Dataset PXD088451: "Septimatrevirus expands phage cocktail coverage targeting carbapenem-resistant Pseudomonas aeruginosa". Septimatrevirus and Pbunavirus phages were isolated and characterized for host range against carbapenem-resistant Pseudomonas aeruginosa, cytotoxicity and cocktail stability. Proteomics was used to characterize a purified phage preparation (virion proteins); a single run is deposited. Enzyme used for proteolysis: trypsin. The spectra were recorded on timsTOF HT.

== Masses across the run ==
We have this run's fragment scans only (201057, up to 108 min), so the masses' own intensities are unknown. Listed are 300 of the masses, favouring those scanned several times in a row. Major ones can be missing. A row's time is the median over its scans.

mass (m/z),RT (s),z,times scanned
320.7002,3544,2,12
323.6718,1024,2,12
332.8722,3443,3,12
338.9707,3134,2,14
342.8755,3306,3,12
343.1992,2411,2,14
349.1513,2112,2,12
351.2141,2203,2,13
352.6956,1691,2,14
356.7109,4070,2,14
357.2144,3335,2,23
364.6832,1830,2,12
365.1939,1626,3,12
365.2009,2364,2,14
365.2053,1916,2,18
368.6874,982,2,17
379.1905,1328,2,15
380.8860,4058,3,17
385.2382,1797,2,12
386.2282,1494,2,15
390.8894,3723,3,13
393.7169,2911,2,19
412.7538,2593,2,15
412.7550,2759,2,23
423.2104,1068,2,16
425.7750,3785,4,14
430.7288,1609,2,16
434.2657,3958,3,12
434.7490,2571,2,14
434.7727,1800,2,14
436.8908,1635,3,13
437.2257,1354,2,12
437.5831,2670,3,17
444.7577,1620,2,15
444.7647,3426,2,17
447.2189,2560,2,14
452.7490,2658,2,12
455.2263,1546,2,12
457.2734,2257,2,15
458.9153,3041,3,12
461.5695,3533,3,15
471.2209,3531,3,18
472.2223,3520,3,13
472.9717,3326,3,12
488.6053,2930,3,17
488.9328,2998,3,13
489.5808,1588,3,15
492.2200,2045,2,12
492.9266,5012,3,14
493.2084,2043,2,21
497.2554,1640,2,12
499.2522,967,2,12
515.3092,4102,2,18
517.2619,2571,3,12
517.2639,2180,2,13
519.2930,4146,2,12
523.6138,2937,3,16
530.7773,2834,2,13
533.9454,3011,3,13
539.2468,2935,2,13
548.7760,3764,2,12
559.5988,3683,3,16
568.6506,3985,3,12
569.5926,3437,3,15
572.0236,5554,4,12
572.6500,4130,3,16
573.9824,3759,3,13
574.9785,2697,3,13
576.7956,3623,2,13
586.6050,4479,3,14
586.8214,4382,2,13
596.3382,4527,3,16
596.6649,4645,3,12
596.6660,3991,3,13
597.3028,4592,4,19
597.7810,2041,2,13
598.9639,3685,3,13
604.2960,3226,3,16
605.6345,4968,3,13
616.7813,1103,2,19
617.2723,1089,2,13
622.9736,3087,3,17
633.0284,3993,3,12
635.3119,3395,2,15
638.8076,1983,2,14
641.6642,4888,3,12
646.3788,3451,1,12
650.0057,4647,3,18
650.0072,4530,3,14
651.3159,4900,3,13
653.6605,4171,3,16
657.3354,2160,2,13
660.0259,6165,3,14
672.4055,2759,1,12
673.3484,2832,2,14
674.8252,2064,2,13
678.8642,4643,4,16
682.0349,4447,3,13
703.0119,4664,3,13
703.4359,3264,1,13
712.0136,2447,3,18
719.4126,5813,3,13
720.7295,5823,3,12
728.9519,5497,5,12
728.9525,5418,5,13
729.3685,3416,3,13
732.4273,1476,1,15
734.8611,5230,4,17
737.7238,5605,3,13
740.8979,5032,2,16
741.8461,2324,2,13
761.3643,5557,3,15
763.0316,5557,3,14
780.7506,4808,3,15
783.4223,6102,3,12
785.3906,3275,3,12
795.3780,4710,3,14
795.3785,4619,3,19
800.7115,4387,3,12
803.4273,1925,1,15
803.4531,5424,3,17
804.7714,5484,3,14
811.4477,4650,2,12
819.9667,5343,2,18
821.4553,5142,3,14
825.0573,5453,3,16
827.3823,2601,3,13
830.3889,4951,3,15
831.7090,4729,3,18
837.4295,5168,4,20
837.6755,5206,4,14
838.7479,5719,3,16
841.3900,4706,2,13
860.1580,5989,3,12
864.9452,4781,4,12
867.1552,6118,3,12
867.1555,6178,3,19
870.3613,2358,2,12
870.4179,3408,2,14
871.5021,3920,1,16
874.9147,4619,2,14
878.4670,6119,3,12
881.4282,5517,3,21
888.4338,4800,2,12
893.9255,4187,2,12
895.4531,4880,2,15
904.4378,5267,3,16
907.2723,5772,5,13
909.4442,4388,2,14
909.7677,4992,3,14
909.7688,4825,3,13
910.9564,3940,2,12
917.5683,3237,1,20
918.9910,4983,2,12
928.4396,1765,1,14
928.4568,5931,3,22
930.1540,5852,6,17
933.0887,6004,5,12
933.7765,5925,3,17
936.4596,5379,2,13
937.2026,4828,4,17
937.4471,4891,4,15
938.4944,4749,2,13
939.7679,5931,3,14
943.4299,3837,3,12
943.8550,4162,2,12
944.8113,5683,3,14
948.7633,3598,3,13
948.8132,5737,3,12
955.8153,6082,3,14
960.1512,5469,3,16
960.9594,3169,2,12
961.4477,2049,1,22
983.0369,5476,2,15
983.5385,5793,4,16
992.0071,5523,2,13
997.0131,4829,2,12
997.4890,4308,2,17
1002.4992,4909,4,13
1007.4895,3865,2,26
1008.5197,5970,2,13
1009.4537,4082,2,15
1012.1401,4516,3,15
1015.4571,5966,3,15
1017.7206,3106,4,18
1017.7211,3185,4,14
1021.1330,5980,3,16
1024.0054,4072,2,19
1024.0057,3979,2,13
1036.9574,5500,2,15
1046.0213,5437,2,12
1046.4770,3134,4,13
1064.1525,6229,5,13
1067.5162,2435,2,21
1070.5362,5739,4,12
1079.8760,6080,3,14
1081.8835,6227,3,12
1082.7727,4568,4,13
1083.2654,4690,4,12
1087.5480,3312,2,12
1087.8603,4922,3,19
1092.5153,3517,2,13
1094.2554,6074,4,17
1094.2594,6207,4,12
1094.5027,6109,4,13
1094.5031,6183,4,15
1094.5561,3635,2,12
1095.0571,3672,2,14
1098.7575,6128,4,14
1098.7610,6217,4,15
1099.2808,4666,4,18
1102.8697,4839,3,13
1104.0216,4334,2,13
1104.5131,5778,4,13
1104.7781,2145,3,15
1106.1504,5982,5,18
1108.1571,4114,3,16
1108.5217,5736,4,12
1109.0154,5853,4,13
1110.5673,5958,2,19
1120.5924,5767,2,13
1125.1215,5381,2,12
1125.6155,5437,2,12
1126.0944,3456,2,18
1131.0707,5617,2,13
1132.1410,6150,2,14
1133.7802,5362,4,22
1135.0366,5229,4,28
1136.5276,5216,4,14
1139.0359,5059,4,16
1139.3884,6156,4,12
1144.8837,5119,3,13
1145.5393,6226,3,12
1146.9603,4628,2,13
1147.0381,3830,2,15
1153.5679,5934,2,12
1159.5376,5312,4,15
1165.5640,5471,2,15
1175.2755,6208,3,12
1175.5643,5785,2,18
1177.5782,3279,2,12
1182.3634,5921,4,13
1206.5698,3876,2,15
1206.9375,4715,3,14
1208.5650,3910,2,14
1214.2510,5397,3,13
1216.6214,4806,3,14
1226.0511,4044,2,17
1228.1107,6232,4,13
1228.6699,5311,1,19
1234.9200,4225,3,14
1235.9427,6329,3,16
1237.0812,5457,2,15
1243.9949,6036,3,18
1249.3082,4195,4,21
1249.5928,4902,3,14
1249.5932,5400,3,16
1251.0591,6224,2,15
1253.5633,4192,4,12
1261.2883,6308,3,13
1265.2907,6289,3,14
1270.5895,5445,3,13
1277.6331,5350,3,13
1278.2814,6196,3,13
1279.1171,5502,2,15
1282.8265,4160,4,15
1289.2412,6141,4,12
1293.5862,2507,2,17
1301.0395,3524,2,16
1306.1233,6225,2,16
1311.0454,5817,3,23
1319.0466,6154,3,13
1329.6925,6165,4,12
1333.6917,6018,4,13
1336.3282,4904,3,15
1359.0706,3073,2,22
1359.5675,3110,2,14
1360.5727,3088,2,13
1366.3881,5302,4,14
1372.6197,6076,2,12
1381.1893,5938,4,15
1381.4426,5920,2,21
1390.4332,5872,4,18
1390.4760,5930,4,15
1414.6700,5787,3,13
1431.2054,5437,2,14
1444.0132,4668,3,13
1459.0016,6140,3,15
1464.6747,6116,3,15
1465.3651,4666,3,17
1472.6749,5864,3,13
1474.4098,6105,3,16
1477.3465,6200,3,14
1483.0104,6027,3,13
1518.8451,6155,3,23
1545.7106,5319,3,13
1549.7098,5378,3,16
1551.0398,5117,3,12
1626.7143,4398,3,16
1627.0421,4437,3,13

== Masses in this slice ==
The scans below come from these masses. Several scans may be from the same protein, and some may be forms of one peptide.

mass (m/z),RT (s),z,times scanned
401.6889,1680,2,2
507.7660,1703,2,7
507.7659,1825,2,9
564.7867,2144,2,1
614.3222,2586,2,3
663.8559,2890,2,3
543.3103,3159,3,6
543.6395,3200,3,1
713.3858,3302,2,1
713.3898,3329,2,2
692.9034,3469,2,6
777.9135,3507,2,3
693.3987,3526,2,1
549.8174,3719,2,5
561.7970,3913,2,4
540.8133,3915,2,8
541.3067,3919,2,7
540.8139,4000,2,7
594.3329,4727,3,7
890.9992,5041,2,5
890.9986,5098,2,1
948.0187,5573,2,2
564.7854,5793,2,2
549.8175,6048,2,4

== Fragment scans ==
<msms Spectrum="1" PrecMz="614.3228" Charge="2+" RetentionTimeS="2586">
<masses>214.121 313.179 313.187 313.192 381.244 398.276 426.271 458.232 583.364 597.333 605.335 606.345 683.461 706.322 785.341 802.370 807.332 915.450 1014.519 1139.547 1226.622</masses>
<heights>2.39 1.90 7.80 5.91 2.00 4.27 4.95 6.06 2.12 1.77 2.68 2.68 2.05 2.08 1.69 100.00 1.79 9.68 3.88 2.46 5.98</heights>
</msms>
Suggested sequence: VNVIPNTEGER, probability 0.85
Peak labels: b2 (214.121), b3 (313.187), a4 (398.276), b4 (426.271), y8(2+) (458.232), y7-NH3 (785.341), y7 (802.370), y8 (915.450), y9 (1014.519)

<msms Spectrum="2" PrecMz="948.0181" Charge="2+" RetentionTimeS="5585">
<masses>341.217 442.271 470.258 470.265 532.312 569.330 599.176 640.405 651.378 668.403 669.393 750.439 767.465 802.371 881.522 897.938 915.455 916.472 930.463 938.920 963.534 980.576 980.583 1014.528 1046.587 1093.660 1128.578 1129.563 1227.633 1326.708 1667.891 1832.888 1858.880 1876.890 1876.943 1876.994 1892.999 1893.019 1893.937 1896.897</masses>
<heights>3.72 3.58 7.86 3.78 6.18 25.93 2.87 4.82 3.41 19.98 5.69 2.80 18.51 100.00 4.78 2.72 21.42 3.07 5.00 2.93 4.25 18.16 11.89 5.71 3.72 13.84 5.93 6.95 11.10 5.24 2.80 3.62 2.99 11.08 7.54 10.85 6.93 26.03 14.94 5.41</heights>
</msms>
Against scan 1, this peptide measures about 667.39 Da heavier. The peaks in common include scan 1's y7, y8 and y9. Shifted by that mass: that scan's b2 to 881.522 (b8 here), b3 to 980.576 (b9 here), b4 to 1093.660 (b10 here).
Suggested sequence: NILEVVVNVIPNTEGER, probability 0.99
Peak labels: b3 (341.217), b4 (470.258), b5 (569.330), a6 (640.405), b6-NH3 (651.378), b6 (668.403), b7-NH3 (750.439), b7 (767.465), y7 (802.371), b8 (881.522), y8 (915.455), b9-NH3 (963.534), b9 (980.576), y9 (1014.528), b10 (1093.660), y10 (1128.578), y11 (1227.633), y12 (1326.708), y15 (1667.891)

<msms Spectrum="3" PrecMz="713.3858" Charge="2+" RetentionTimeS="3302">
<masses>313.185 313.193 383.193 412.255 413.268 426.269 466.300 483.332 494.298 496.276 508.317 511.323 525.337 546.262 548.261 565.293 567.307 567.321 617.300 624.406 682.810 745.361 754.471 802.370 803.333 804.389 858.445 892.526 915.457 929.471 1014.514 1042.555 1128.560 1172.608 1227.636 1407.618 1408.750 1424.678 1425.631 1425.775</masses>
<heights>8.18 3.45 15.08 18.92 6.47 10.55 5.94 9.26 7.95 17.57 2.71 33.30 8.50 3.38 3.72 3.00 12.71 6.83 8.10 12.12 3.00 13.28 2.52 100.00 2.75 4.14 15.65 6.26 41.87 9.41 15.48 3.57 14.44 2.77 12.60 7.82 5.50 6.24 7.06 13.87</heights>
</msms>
Compared with scan 1, the neutral mass is about 198.13 Da heavier. The peaks in common include scan 1's y7, y8 and y9. Moved by the same mass: scan 1's b2 to 412.255 (b4 here), b3 to 511.323 (b5 here), b4 to 624.406 (b6 here).
Suggested sequence: VVVNVIPNTEGER, probability 0.90
Peak labels: internal-VVN (313.185), b4 (412.255), internal-VNVI (426.269), b5-NH3 (494.298), b5 (511.323), b6 (624.406), y7 (802.370), y8 (915.457), y9 (1014.514), y10 (1128.560), y11 (1227.636), precursor (1425.775)

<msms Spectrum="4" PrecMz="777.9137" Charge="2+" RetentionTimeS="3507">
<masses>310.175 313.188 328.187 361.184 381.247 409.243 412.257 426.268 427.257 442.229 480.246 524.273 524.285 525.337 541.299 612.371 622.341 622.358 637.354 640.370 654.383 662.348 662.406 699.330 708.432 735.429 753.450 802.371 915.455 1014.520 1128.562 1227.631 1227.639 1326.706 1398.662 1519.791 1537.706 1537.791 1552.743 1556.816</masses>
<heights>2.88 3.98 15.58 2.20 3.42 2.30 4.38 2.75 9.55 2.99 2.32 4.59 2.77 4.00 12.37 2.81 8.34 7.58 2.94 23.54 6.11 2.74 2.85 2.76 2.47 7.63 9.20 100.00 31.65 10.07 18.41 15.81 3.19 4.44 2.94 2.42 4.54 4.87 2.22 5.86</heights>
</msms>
Against scan 3, this peptide measures about 129.06 Da heavier. The peaks in common include scan 3's y7, y8, y9, y10 and y11. Moved by the same mass: that scan's b4 to 541.299 (b5 here), b5 to 640.370 (b6 here), b6 to 753.450 (b7 here).
Suggested sequence: EVVVNVIPNTEGER, probability 0.99
Peak labels: b3-H2O (310.175), internal-VVN (313.188), b3 (328.187), y3 (361.184), b4-H2O (409.243), internal-VVVN (412.257), internal-VNVI (426.268), b4 (427.257), b5-NH3 (524.273), b5 (541.299), a6 (612.371), b6-H2O (622.358), b6 (640.370), b7 (753.450), y7 (802.371), y8 (915.455), y9 (1014.520), y10 (1128.562), y11 (1227.631), y12 (1326.706)

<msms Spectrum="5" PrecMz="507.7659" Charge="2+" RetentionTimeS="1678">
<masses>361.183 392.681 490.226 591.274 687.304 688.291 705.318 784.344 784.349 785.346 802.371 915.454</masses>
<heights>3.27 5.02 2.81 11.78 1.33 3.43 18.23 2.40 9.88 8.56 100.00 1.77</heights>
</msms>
Compared with scan 4, the neutral mass is about 540.30 Da lighter. Recurring here: scan 4's y3, y7 and y8.
Suggested sequence: VIPNTEGER, probability 0.99
Peak labels: y3 (361.183), y7-H2O(2+) (392.681), y4 (490.226), y5 (591.274), y6-H2O (687.304), y6-NH3 (688.291), y6 (705.318), y7-NH3 (785.346), y7 (802.371), y8 (915.454)

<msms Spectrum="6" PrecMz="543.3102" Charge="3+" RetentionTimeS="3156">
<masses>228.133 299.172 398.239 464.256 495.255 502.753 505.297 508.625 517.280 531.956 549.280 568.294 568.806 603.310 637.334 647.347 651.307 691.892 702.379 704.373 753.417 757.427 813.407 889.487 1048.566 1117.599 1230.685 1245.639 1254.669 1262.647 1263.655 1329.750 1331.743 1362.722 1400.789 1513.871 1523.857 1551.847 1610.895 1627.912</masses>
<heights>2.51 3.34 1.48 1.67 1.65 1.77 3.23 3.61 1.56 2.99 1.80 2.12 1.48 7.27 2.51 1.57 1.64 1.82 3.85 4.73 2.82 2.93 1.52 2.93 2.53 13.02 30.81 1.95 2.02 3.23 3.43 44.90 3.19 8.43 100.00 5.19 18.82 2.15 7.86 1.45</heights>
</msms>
Suggested sequence: NLAVLLDANRTGKDK, probability 0.99
Peak labels: b2 (228.133), b3 (299.172), b4 (398.239), y9(2+) (502.753), y14(3+) (505.297), y13-H2O(2+) (691.892), y8 (889.487), y10 (1117.599), y11 (1230.685), y12 (1329.750), y13 (1400.789), y14 (1513.871), precursor (1627.912)

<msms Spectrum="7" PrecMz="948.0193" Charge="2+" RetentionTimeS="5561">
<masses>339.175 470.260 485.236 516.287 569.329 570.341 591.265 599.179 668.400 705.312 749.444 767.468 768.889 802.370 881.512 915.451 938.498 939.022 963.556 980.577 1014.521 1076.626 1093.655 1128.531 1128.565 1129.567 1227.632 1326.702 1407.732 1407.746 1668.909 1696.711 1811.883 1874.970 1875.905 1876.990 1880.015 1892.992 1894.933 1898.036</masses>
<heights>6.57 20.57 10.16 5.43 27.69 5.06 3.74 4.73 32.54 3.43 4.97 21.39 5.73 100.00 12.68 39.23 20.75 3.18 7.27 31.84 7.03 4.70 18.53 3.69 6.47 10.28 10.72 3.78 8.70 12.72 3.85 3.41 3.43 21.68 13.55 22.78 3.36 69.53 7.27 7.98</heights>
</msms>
Same precursor as scan 2 and at about the same time. Recurring here: that scan's b9, b10, y7, y8, y9, y10, y11 and y12.
Suggested sequence: NILEVVVNVIPNTEGER, probability 0.99
Peak labels: b4 (470.260), b5 (569.329), b6 (668.400), y6 (705.312), b7 (767.468), y7 (802.370), b8 (881.512), y8 (915.451), b9-NH3 (963.556), b9 (980.577), y9 (1014.521), b10-NH3 (1076.626), b10 (1093.655), y10 (1128.565), y11 (1227.632), y12 (1326.702), y13-H2O (1407.746)

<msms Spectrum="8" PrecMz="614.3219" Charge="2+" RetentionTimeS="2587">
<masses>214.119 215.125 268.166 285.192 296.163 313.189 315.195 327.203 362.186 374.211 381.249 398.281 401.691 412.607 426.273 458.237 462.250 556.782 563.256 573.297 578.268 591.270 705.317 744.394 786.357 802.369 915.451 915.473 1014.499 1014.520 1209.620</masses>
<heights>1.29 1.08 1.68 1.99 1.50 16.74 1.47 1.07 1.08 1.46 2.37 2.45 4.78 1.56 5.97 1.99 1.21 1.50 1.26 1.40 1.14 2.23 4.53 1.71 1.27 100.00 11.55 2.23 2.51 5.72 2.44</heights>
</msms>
Same precursor as scan 1 and at about the same time. Shared peaks include scan 1's b2, b3, b4, y7, y8, y8(2+) and y9.
Suggested sequence: VNVIPNTEGER, probability 0.99
Peak labels: b2 (214.119), a3 (285.192), b3-NH3 (296.163), b3 (313.189), internal-NVI (327.203), y7(2+) (401.691), b4 (426.273), y8(2+) (458.237), y5 (591.270), y6 (705.317), y7 (802.369), y8 (915.451), y9 (1014.520)

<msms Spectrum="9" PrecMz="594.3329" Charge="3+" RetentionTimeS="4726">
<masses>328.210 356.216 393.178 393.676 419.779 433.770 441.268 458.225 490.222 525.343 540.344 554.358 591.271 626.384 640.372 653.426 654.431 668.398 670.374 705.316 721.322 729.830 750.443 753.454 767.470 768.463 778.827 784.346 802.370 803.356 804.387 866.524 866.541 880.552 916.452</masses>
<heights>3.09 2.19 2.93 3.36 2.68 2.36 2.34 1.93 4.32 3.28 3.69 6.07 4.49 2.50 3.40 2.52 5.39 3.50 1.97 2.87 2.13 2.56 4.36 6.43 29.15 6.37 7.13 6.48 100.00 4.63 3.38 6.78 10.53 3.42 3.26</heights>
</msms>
Compared with scan 2, the neutral mass is about 114.04 Da lighter. Shared peaks include that scan's y7. Moved by the same mass: that scan's b4 to 356.216 (b3 here), b6 to 554.358 (b5 here), b7 to 653.426 (b6 here), b8 to 767.470 (b7 here), b9 to 866.541 (b8 here).
Suggested sequence: ILEVVVNVIPNTEGER, probability 0.99
Peak labels: b3 (356.216), y7-NH3(2+) (393.178), internal-LEVV (441.268), y8(2+) (458.225), y4 (490.222), b5 (554.358), y5 (591.271), b6 (653.426), y6 (705.316), b7-NH3 (750.443), b7 (767.470), y7-H2O (784.346), y7 (802.370), b8 (866.541)

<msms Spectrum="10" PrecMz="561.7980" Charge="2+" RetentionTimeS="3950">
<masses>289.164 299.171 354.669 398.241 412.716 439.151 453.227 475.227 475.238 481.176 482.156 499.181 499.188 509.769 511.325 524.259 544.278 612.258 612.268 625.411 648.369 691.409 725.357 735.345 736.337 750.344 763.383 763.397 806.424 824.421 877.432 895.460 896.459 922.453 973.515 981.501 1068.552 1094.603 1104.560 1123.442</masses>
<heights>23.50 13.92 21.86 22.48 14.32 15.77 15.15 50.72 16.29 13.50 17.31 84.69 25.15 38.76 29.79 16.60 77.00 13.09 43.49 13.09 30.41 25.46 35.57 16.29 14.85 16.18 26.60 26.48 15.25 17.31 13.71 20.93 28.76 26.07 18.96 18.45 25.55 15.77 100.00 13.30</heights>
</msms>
Relative to scan 6, the neutral mass is about 505.33 Da lighter. The peaks in common include scan 6's b3 and b4. Moved by the same mass: scan 6's y10 to 612.268 (y5 here), y11 to 725.357 (y6 here), y12 to 824.421 (y7 here), y13 to 895.460 (y8 here).
Suggested sequence: NLAVLLDANR and an aluminium ion in place of three protons (+23.958 Da), position not fixed by the fragments, probability 0.90
Peak labels: y2 (289.164), b3 (299.171), y6-NH3(2+) (354.669), b4 (398.241), y7(2+) (412.716), y4-H2O (481.176), y4-NH3 (482.156), y4 (499.181), b5 (511.325), y5 (612.268), y6 (725.357), b7 (763.397), y7-H2O (806.424), y7 (824.421), y8 (895.460)

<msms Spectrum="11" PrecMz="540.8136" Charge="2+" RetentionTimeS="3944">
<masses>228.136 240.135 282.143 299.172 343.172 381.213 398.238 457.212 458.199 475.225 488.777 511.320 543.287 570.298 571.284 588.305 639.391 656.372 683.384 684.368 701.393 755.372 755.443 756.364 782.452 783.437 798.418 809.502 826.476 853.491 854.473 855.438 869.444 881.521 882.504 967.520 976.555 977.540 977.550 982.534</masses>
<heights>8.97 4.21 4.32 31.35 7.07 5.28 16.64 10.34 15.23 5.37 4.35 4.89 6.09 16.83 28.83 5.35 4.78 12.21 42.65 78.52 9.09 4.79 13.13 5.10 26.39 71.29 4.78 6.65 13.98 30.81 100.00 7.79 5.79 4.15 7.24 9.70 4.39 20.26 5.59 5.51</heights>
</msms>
Relative to scan 10, this peptide measures about 41.97 Da lighter. The peaks in common include scan 10's b3, b4 and b5. Shifted by that mass: scan 10's y4 to 457.212, y5 to 570.298, y6 to 683.384, y7 to 782.452, y8 to 853.491.
Suggested sequence: NLAVLLD(-h2o)ANR, probability 0.80
Peak labels: b2 (228.136), b3-NH3 (282.143), b3 (299.172), y3-NH3 (343.172), b4-NH3 (381.213), b4 (398.238), y4 (457.212), b5 (511.320), y5 (570.298), y6 (683.384), y7 (782.452), y8 (853.491)

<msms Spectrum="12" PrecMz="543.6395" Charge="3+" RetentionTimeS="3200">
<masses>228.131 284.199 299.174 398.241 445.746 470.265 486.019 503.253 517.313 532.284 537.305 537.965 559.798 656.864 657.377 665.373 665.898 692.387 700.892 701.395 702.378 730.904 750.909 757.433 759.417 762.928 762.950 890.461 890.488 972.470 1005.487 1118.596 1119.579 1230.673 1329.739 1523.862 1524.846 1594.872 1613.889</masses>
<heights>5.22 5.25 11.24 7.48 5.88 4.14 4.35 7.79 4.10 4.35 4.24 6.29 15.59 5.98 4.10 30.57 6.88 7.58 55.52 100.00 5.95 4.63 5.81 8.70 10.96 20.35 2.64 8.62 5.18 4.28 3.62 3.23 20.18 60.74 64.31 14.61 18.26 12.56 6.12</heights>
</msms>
Relative to scan 6, this peptide measures about 0.99 Da heavier. The peaks in common include scan 6's b2, b3 and b4. Moved by the same mass, divided by the ion's charge: that scan's y8 to 890.461, y9(2+) to 503.253, y10 to 1118.596.
Suggested sequence: NLAVLLDAN(deam)RTGKDK, probability 0.70
Peak labels: b2 (228.131), internal-LAV (284.199), b3 (299.174), b4 (398.241), y8(2+) (445.746), y9(2+) (503.253), precursor-NH3(3+) (537.965), y10(2+) (559.798), y12-H2O(2+) (656.864), y13-H2O(2+) (692.387), y13(2+) (701.395), y8 (890.461), y9 (1005.487), y10 (1118.596)

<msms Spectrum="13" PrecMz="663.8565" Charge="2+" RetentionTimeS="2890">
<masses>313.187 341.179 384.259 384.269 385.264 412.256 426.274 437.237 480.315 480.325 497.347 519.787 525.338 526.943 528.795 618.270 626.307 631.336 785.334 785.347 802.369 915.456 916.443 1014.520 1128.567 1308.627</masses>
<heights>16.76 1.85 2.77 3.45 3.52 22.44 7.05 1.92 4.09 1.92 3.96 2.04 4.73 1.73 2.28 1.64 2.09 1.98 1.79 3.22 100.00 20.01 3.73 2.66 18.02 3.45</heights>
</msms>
Against scan 3, this peptide measures about 99.06 Da lighter. Recurring here: scan 3's y7, y8, y9 and y10. Shifted by that mass: scan 3's b4 to 313.187 (b3 here), b5 to 412.256 (b4 here), b6 to 525.338 (b5 here).
Suggested sequence: VVNVIPNTEGER, probability 0.90
Peak labels: b3 (313.187), a4 (384.259), b4 (412.256), internal-VNVI (426.274), a5 (497.347), b5 (525.338), y7-NH3 (785.347), y7 (802.369), y8 (915.456), y9 (1014.520), y10 (1128.567)

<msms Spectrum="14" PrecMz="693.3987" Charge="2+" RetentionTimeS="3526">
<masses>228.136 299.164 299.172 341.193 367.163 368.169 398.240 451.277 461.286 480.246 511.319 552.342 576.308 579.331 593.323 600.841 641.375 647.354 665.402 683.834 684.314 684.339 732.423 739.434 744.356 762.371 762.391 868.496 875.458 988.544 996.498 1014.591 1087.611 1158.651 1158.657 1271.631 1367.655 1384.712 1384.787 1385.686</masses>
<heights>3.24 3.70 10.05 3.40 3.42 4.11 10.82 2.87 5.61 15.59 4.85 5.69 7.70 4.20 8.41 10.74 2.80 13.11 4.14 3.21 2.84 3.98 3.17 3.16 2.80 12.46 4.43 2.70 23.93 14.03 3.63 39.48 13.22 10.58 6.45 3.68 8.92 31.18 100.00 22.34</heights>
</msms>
Relative to scan 6, this peptide measures about 242.13 Da lighter. Recurring here: that scan's b2, b3 and b4. Moved by the same mass: scan 6's y8 to 647.354 (y6 here), y10 to 875.458 (y8 here), y11 to 988.544 (y9 here), y12 to 1087.611 (y10 here), y13 to 1158.651 (y11 here).
Suggested sequence: NLAVLLDAN(deam)RTGK, probability 0.95
Peak labels: b2 (228.136), b3 (299.172), b4 (398.240), y4 (461.286), b5 (511.319), y5 (576.308), y6 (647.354), b7 (739.434), y7-H2O (744.356), y7 (762.371), y8 (875.458), y9 (988.544), y10 (1087.611), y11 (1158.651)

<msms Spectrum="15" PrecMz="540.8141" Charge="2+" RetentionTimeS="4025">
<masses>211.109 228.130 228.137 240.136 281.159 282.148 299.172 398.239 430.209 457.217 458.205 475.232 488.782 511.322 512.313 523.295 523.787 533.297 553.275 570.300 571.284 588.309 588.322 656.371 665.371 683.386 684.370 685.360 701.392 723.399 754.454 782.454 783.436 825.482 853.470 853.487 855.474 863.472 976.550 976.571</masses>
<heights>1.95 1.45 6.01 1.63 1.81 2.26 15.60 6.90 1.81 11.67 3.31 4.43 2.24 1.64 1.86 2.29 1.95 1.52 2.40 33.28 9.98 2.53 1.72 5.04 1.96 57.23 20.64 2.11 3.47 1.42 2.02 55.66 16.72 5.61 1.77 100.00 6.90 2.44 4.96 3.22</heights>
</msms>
Relative to scan 10, this peptide measures about 41.97 Da lighter. Shared peaks include scan 10's b3, b4 and b5. Shifted by that mass: that scan's y4 to 457.217, y5 to 570.300, y6 to 683.386, y7 to 782.454, y8 to 853.487.
Suggested sequence: NLAVLLD(-h2o)ANR, probability 0.80
Peak labels: b2-NH3 (211.109), b2 (228.137), b3-H2O (281.159), b3-NH3 (282.148), b3 (299.172), b4 (398.239), y4 (457.217), b5 (511.322), y5-NH3 (553.275), y5 (570.300), y6-H2O (665.371), y6 (683.386), y7 (782.454), y8 (853.487)

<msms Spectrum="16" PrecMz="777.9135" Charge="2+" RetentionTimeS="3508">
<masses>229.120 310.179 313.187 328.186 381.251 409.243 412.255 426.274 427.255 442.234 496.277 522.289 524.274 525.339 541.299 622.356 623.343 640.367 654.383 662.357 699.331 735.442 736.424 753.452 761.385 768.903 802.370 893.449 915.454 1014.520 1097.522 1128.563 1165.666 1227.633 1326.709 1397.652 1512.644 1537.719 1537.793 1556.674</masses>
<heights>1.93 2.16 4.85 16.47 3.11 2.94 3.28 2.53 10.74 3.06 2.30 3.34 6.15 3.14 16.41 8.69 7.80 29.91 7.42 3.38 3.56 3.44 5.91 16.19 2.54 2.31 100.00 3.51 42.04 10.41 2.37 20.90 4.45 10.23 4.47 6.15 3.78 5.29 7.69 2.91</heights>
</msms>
The same precursor as scan 4 and at about the same time. Shared peaks include scan 4's b6, b7, y7, y8, y9, y10, y11 and y12.
Suggested sequence: EVVVNVIPNTEGER, probability 0.90
Peak labels: b2 (229.120), b3-H2O (310.179), internal-VVN (313.187), b3 (328.186), b4-H2O (409.243), internal-VVVN (412.255), internal-VNVI (426.274), b4 (427.255), b5-NH3 (524.274), b5 (541.299), b6-H2O (622.356), b6-NH3 (623.343), b6 (640.367), b7-H2O (735.442), b7-NH3 (736.424), b7 (753.452), precursor-H2O(2+) (768.903), y7 (802.370), y8 (915.454), y9 (1014.520), y10 (1128.563), y11 (1227.633), y12 (1326.709)

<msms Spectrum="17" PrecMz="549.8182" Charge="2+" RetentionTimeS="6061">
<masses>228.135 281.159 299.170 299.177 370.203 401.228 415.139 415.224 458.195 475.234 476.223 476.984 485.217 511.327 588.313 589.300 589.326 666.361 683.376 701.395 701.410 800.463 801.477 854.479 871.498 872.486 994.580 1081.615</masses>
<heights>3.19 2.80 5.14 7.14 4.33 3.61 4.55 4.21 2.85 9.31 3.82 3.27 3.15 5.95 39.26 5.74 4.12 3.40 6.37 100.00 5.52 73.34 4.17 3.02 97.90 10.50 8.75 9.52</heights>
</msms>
Relative to scan 10, the neutral mass is about 23.96 Da lighter. Recurring here: scan 10's b3 and b5. Shifted by that mass: that scan's y5 to 588.313, y6 to 701.395, y7 to 800.463, y8 to 871.498.
Suggested sequence: NLAVLLDANR, probability 0.99
Peak labels: b2 (228.135), b3-H2O (281.159), b3 (299.170), y4-NH3 (458.195), y4 (475.234), b5 (511.327), y5 (588.313), y6-H2O (683.376), y6 (701.395), y7 (800.463), y8-NH3 (854.479), y8 (871.498)

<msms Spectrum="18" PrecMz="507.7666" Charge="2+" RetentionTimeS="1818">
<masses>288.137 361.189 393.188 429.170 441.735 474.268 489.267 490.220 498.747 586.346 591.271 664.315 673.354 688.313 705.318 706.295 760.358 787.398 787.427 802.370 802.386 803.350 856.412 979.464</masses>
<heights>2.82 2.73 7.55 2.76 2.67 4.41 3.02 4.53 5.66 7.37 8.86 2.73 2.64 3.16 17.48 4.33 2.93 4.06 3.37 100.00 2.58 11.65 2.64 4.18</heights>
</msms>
The same precursor as scan 5, but 2 min later. Recurring here: scan 5's y3, y4, y5, y6 and y7.
Suggested sequence: VIPNTEGER, probability 0.99
Peak labels: y3 (361.189), y4 (490.220), y5 (591.271), y6 (705.318), y7 (802.370)

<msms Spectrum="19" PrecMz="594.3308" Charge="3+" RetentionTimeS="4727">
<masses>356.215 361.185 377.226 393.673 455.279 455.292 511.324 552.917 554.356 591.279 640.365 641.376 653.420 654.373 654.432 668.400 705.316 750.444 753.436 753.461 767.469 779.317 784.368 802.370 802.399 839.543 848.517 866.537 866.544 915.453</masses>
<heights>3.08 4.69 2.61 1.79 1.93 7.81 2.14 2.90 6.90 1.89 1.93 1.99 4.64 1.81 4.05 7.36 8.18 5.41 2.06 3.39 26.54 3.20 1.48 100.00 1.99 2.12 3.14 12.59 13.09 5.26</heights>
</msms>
The same precursor as scan 9 and at about the same time. Shared peaks include that scan's b3, b5, b6, b7, b8, y5, y6 and y7.
Suggested sequence: ILEVVVNVIPNTEGER, probability 0.99
Peak labels: b3 (356.215), y3 (361.185), b4 (455.292), b5 (554.356), y5 (591.279), b6 (653.420), y6 (705.316), b7-NH3 (750.444), b7 (767.469), y7-H2O (784.368), y7 (802.370), b8-H2O (848.517), b8 (866.537), y8 (915.453)

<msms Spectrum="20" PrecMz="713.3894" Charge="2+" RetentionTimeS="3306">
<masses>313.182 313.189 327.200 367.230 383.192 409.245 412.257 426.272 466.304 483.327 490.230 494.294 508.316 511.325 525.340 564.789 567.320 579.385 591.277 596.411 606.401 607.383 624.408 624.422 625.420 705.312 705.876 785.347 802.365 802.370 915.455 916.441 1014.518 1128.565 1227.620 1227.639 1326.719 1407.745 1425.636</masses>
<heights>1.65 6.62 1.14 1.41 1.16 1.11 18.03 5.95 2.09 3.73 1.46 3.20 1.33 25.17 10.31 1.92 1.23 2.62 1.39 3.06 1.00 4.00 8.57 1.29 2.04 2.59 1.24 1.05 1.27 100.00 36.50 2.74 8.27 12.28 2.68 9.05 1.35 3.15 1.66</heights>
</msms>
The same precursor as scan 3 and at about the same time. The peaks in common include scan 3's b4, b5, b6, y7, y8, y9, y10 and y11.
Suggested sequence: VVVNVIPNTEGER, probability 0.99
Peak labels: internal-VVN (313.189), b4 (412.257), internal-VNVI (426.272), a5 (483.327), y4 (490.230), b5-NH3 (494.294), b5 (511.325), y10(2+) (564.789), y5 (591.277), a6 (596.411), b6-H2O (606.401), b6-NH3 (607.383), b6 (624.408), y6 (705.312), y7-NH3 (785.347), y7 (802.370), y8 (915.455), y9 (1014.518), y10 (1128.565), y11 (1227.639), y12 (1326.719)

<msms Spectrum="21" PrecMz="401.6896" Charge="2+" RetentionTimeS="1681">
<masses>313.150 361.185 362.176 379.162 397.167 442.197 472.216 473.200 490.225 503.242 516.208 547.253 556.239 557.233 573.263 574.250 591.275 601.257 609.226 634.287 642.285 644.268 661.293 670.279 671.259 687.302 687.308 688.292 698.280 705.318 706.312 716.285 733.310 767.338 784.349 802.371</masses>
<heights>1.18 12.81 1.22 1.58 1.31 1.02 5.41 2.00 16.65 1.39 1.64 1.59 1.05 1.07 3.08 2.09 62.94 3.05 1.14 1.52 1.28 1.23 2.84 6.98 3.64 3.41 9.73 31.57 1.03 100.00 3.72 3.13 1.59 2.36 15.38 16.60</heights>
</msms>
Relative to scan 5, this peptide measures about 212.15 Da lighter. The peaks in common include scan 5's y3, y4, y5 and y6.
Suggested sequence: PNTEGER, probability 0.98
Peak labels: b3 (313.150), y3 (361.185), b4 (442.197), y4-H2O (472.216), y4-NH3 (473.200), y4 (490.225), y5-H2O (573.263), y5-NH3 (574.250), y5 (591.275), y6-H2O (687.308), y6-NH3 (688.292), y6 (705.318), precursor (802.371)

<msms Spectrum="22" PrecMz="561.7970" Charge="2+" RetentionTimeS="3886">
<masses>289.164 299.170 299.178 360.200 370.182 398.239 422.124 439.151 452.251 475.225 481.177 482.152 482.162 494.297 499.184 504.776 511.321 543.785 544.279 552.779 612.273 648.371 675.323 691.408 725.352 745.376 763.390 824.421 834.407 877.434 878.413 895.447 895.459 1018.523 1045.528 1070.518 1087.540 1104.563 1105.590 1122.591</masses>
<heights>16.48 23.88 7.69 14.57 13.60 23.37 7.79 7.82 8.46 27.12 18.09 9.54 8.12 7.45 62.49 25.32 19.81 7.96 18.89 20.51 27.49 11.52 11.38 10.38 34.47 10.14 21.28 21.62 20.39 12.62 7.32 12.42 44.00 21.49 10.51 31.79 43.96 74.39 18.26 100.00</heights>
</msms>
Same precursor as scan 10. The peaks in common include that scan's b5, b7, y2, y4, y5, y6, y7 and y8.
Suggested sequence: NLAVLLDANR + an aluminium ion in place of three protons (+23.958 Da) (site open), probability 0.90
Peak labels: y2 (289.164), b3 (299.170), y3 (360.200), b4 (398.239), y4-H2O (481.177), y4-NH3 (482.162), b5-NH3 (494.297), y4 (499.184), y9(2+) (504.776), b5 (511.321), y5 (612.273), y6 (725.352), b7-H2O (745.376), b7 (763.390), y7 (824.421), y8-H2O (877.434), y8 (895.459), precursor (1122.591)

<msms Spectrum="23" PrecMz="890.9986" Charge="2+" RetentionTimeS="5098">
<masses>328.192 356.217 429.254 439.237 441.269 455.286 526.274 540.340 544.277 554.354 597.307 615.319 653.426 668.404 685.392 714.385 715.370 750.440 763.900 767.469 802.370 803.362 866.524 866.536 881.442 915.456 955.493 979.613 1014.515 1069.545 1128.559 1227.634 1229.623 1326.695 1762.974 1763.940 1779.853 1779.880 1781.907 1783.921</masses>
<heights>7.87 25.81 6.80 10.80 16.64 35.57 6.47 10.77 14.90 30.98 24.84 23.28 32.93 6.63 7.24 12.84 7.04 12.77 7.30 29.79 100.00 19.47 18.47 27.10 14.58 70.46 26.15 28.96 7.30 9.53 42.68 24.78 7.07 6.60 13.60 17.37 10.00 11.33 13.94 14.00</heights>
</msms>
The same neutral mass as scan 9, at another charge, but 6 min later. Shared peaks include that scan's b3, b5, b6, b7, b8 and y7.
Suggested sequence: ILEVVVNVIPNTEGER, probability 0.90
Peak labels: b3 (356.217), internal-LEVV (441.269), b4 (455.286), b5 (554.354), b6 (653.426), b7-NH3 (750.440), b7 (767.469), y7 (802.370), b8 (866.536), y8 (915.456), b9 (979.613), y9 (1014.515), y10 (1128.559), y11 (1227.634), y12 (1326.695)

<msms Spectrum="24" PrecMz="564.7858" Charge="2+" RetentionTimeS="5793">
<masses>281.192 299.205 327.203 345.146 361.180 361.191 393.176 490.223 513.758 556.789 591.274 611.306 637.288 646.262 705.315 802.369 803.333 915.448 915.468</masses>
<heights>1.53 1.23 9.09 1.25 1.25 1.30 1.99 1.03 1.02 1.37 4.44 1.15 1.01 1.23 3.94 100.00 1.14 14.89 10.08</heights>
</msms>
Against scan 8, the neutral mass is about 99.07 Da lighter. Recurring here: scan 8's y5, y6, y7 and y8. Moved by the same mass: that scan's b4 to 327.203 (b3 here).
Suggested sequence: NVIPNTEGER, probability 0.99
Peak labels: a3 (299.205), b3 (327.203), y3 (361.180), y7-NH3(2+) (393.176), y4 (490.223), y5 (591.274), y6 (705.315), y7 (802.369), y8 (915.448)

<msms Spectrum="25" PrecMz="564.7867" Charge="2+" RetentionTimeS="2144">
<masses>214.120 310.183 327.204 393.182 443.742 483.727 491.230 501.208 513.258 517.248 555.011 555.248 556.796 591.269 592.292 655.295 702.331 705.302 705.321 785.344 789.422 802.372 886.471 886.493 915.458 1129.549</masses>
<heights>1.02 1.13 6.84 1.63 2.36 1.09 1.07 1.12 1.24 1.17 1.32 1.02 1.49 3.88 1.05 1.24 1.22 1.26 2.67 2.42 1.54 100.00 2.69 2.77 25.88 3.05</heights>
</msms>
The same precursor as scan 24, but 61 min earlier. The peaks in common include that scan's b3, y5, y6, y7 and y8.
Suggested sequence: NVIPNTEGER, probability 0.90
Peak labels: b2 (214.120), b3 (327.204), y5 (591.269), y6 (705.321), y7-NH3 (785.344), y7 (802.372), y8 (915.458)

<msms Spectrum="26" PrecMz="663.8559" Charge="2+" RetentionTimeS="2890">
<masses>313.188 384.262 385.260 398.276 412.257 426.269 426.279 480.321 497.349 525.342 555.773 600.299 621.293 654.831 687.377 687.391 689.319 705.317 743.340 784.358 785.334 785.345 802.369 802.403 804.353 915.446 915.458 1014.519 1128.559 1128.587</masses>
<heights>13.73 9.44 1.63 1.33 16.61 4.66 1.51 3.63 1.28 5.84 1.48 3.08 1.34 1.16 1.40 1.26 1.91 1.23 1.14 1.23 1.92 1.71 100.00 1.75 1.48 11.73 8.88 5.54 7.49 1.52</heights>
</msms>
The same precursor as scan 13 and at about the same time. Shared peaks include that scan's b3, b4, b5, y7, y8, y9 and y10.
Suggested sequence: VVNVIPNTEGER, probability 0.90
Peak labels: b3 (313.188), a4 (384.262), b4 (412.257), internal-VNVI (426.269), a5 (497.349), b5 (525.342), y6 (705.317), y7-H2O (784.358), y7-NH3 (785.345), y7 (802.369), y8 (915.458), y9 (1014.519), y10 (1128.559)

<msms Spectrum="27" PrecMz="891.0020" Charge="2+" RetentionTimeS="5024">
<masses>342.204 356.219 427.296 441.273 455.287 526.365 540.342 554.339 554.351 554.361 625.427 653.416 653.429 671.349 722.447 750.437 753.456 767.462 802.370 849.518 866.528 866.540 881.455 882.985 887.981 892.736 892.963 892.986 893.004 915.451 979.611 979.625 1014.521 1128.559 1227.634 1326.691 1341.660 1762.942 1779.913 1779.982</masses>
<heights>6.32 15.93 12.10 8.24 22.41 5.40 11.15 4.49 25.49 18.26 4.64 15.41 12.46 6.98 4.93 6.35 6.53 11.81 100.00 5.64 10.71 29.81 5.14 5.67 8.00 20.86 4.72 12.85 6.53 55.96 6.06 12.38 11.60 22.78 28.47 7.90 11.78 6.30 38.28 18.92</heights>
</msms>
Same precursor as scan 23. Recurring here: scan 23's b8, b9, y7, y8, y9, y10, y11 and y12.
Suggested sequence: ILEVVVNVIPNTEGER, probability 0.90
Peak labels: internal-LEV (342.204), b3 (356.219), internal-LEVV (441.273), b4 (455.287), b5 (554.351), a6 (625.427), b6 (653.429), b7-NH3 (750.437), b7 (767.462), y7 (802.370), b8-NH3 (849.518), b8 (866.540), y8 (915.451), b9 (979.625), y9 (1014.521), y10 (1128.559), y11 (1227.634), y12 (1326.691)

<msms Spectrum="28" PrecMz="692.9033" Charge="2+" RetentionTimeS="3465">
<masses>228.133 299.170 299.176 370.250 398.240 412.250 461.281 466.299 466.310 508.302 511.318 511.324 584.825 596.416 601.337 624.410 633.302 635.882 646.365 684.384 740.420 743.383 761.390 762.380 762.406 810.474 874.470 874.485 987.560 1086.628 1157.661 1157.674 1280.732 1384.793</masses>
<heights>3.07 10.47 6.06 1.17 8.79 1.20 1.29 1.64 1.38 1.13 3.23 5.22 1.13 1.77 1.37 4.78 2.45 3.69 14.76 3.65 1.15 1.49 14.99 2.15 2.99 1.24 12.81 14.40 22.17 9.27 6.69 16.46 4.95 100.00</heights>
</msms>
Relative to scan 14, the neutral mass is about 0.99 Da lighter. Recurring here: scan 14's b2, b3, b4, b5 and y4. Shifted by that mass: scan 14's y6 to 646.365, y7 to 761.390, y8 to 874.470, y9 to 987.560, y10 to 1086.628.
Suggested sequence: NLAVLLDANRTGK, probability 0.99
Peak labels: b2 (228.133), b3 (299.170), b4 (398.240), y4 (461.281), b5 (511.324), a6 (596.416), b6 (624.410), y12(2+) (635.882), y6 (646.365), precursor-NH3(2+) (684.384), y7-H2O (743.383), y7 (761.390), b8 (810.474), y8 (874.470), y9 (987.560), y10 (1086.628), y11 (1157.661), precursor (1384.793)

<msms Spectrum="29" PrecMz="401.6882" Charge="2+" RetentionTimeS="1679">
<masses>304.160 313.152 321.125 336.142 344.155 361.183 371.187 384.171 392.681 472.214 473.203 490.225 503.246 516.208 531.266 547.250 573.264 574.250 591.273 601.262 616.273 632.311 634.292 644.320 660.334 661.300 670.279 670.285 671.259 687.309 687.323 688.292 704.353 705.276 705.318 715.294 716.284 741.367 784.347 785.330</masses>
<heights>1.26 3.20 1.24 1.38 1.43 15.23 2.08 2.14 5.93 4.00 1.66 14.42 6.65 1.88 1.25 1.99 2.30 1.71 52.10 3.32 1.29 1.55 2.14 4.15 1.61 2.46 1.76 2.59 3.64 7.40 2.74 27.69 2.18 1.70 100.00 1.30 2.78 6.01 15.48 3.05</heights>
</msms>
The same precursor as scan 21 and at about the same time. The peaks in common include that scan's b3, y3, y4, y5 and y6.
Suggested sequence: PNTEGER, probability 0.99
Peak labels: y2 (304.160), b3 (313.152), y3-NH3 (344.155), y3 (361.183), precursor-H2O(2+) (392.681), y4-H2O (472.214), y4-NH3 (473.203), y4 (490.225), y5-H2O (573.264), y5-NH3 (574.250), y5 (591.273), y6-H2O (687.309), y6-NH3 (688.292), y6 (705.318)

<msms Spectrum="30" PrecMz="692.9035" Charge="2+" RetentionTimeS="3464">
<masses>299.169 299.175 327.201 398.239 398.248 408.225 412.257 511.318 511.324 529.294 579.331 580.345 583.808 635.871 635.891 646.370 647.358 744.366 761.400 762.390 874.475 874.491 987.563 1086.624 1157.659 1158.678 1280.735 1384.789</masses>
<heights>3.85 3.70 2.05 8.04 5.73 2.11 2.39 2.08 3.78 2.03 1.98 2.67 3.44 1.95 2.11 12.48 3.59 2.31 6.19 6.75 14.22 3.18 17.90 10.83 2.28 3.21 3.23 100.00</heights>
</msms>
Same precursor as scan 28 and at about the same time. The peaks in common include scan 28's b5, y6, y7, y8, y9, y10, y11 and y12(2+).
Suggested sequence: NLAVLLDANRTGK, probability 0.99
Peak labels: b3 (299.169), b4 (398.239), b5 (511.324), y11(2+) (579.331), y12(2+) (635.871), y6 (646.370), y7-NH3 (744.366), y7 (761.400), y8 (874.475), y9 (987.563), y10 (1086.624), y11 (1157.659), precursor (1384.789)

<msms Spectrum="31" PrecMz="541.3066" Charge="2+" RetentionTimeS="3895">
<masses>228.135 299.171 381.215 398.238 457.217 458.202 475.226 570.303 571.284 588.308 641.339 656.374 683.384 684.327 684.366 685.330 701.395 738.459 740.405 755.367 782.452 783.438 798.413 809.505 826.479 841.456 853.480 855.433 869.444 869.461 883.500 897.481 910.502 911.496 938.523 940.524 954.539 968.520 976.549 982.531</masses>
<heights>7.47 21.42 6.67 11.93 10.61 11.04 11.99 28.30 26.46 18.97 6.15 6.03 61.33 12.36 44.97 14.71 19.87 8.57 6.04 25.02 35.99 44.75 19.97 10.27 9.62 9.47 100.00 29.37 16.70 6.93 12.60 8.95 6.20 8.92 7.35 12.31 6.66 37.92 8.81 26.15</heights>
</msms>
Suggested sequence: no peptide assigned

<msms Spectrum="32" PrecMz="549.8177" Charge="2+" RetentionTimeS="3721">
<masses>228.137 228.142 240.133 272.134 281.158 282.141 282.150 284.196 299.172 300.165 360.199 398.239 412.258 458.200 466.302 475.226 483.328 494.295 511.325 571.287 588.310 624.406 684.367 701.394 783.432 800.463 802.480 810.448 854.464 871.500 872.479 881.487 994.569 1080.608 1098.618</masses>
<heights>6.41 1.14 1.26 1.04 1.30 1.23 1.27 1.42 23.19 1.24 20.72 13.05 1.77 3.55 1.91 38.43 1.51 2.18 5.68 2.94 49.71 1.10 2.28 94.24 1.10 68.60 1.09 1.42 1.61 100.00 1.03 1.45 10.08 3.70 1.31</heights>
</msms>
The same precursor as scan 17, but 39 min earlier. Shared peaks include scan 17's b2, b3, b5, y4, y5, y6, y7 and y8.
Suggested sequence: NLAVLLDANR, probability 0.99
Peak labels: b2 (228.137), y2-NH3 (272.134), b3-H2O (281.158), b3-NH3 (282.141), internal-LAV (284.196), b3 (299.172), y3 (360.199), b4 (398.239), y4-NH3 (458.200), y4 (475.226), a5 (483.328), b5-NH3 (494.295), b5 (511.325), y5-NH3 (571.287), y5 (588.310), b6 (624.406), y6-NH3 (684.367), y6 (701.394), y7-NH3 (783.432), y7 (800.463), y8 (871.500)

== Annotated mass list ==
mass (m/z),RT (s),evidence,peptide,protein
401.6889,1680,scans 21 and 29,PNTEGER,Tail fiber protein (A0A6M4B9N9)
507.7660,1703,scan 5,VIPNTEGER,Tail fiber protein (A0A6M4B9N9)
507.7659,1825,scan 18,VIPNTEGER,Tail fiber protein (A0A6M4B9N9)
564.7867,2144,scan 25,NVIPNTEGER,Tail fiber protein (A0A6M4B9N9)
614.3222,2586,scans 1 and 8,VNVIPNTEGER,Tail fiber protein (A0A6M4B9N9)
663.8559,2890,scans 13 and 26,VVNVIPNTEGER,Tail fiber protein (A0A6M4B9N9)
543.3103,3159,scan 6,NLAVLLDANRTGKDK,Tail fiber protein (A0A6M4B9N9)
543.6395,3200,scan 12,NLAVLLDAN(deam)RTGKDK (uncertain),"Tail fiber protein (A0A6M4B9N9), if the peptide is right"
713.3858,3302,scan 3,VVVNVIPNTEGER,Tail fiber protein (A0A6M4B9N9)
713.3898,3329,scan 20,VVVNVIPNTEGER,Tail fiber protein (A0A6M4B9N9)
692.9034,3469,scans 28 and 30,NLAVLLDANRTGK,Tail fiber protein (A0A6M4B9N9)
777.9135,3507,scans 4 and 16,EVVVNVIPNTEGER,Tail fiber protein (A0A6M4B9N9)
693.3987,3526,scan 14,NLAVLLDAN(deam)RTGK,Tail fiber protein (A0A6M4B9N9)
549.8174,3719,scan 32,NLAVLLDANR,Tail fiber protein (A0A6M4B9N9)
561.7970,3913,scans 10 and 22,"NLAVLLDANR plus an aluminium ion in place of three protons (+23.958 Da), site not determined",Tail fiber protein (A0A6M4B9N9)
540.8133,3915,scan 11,NLAVLLD(-h2o)ANR (uncertain),"Tail fiber protein (A0A6M4B9N9), if the peptide is right"
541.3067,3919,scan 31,no label,-
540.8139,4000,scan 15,NLAVLLD(-h2o)ANR (uncertain),"Tail fiber protein (A0A6M4B9N9), if the peptide is right"
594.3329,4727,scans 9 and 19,ILEVVVNVIPNTEGER,Tail fiber protein (A0A6M4B9N9)
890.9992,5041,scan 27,ILEVVVNVIPNTEGER,Tail fiber protein (A0A6M4B9N9)
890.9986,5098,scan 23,ILEVVVNVIPNTEGER,Tail fiber protein (A0A6M4B9N9)
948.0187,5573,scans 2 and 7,NILEVVVNVIPNTEGER,Tail fiber protein (A0A6M4B9N9)
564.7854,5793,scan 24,NVIPNTEGER,Tail fiber protein (A0A6M4B9N9)
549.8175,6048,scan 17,NLAVLLDANR,Tail fiber protein (A0A6M4B9N9)

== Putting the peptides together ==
- Scans 1, 2, 3, 4, 5, 6, 7, 8, 9, 10, 13, 14, 16, 17, 18, 19, 20, 21, 22, 23, 24, 25, 26, 27, 28, 29, 30 and 32: 12 peptides of Tail fiber protein (A0A6M4B9N9, Pseudomonas phage Epa15). These scans cover residues 60-91 of its 150 residues. Scans 11, 12 and 15 may belong here too.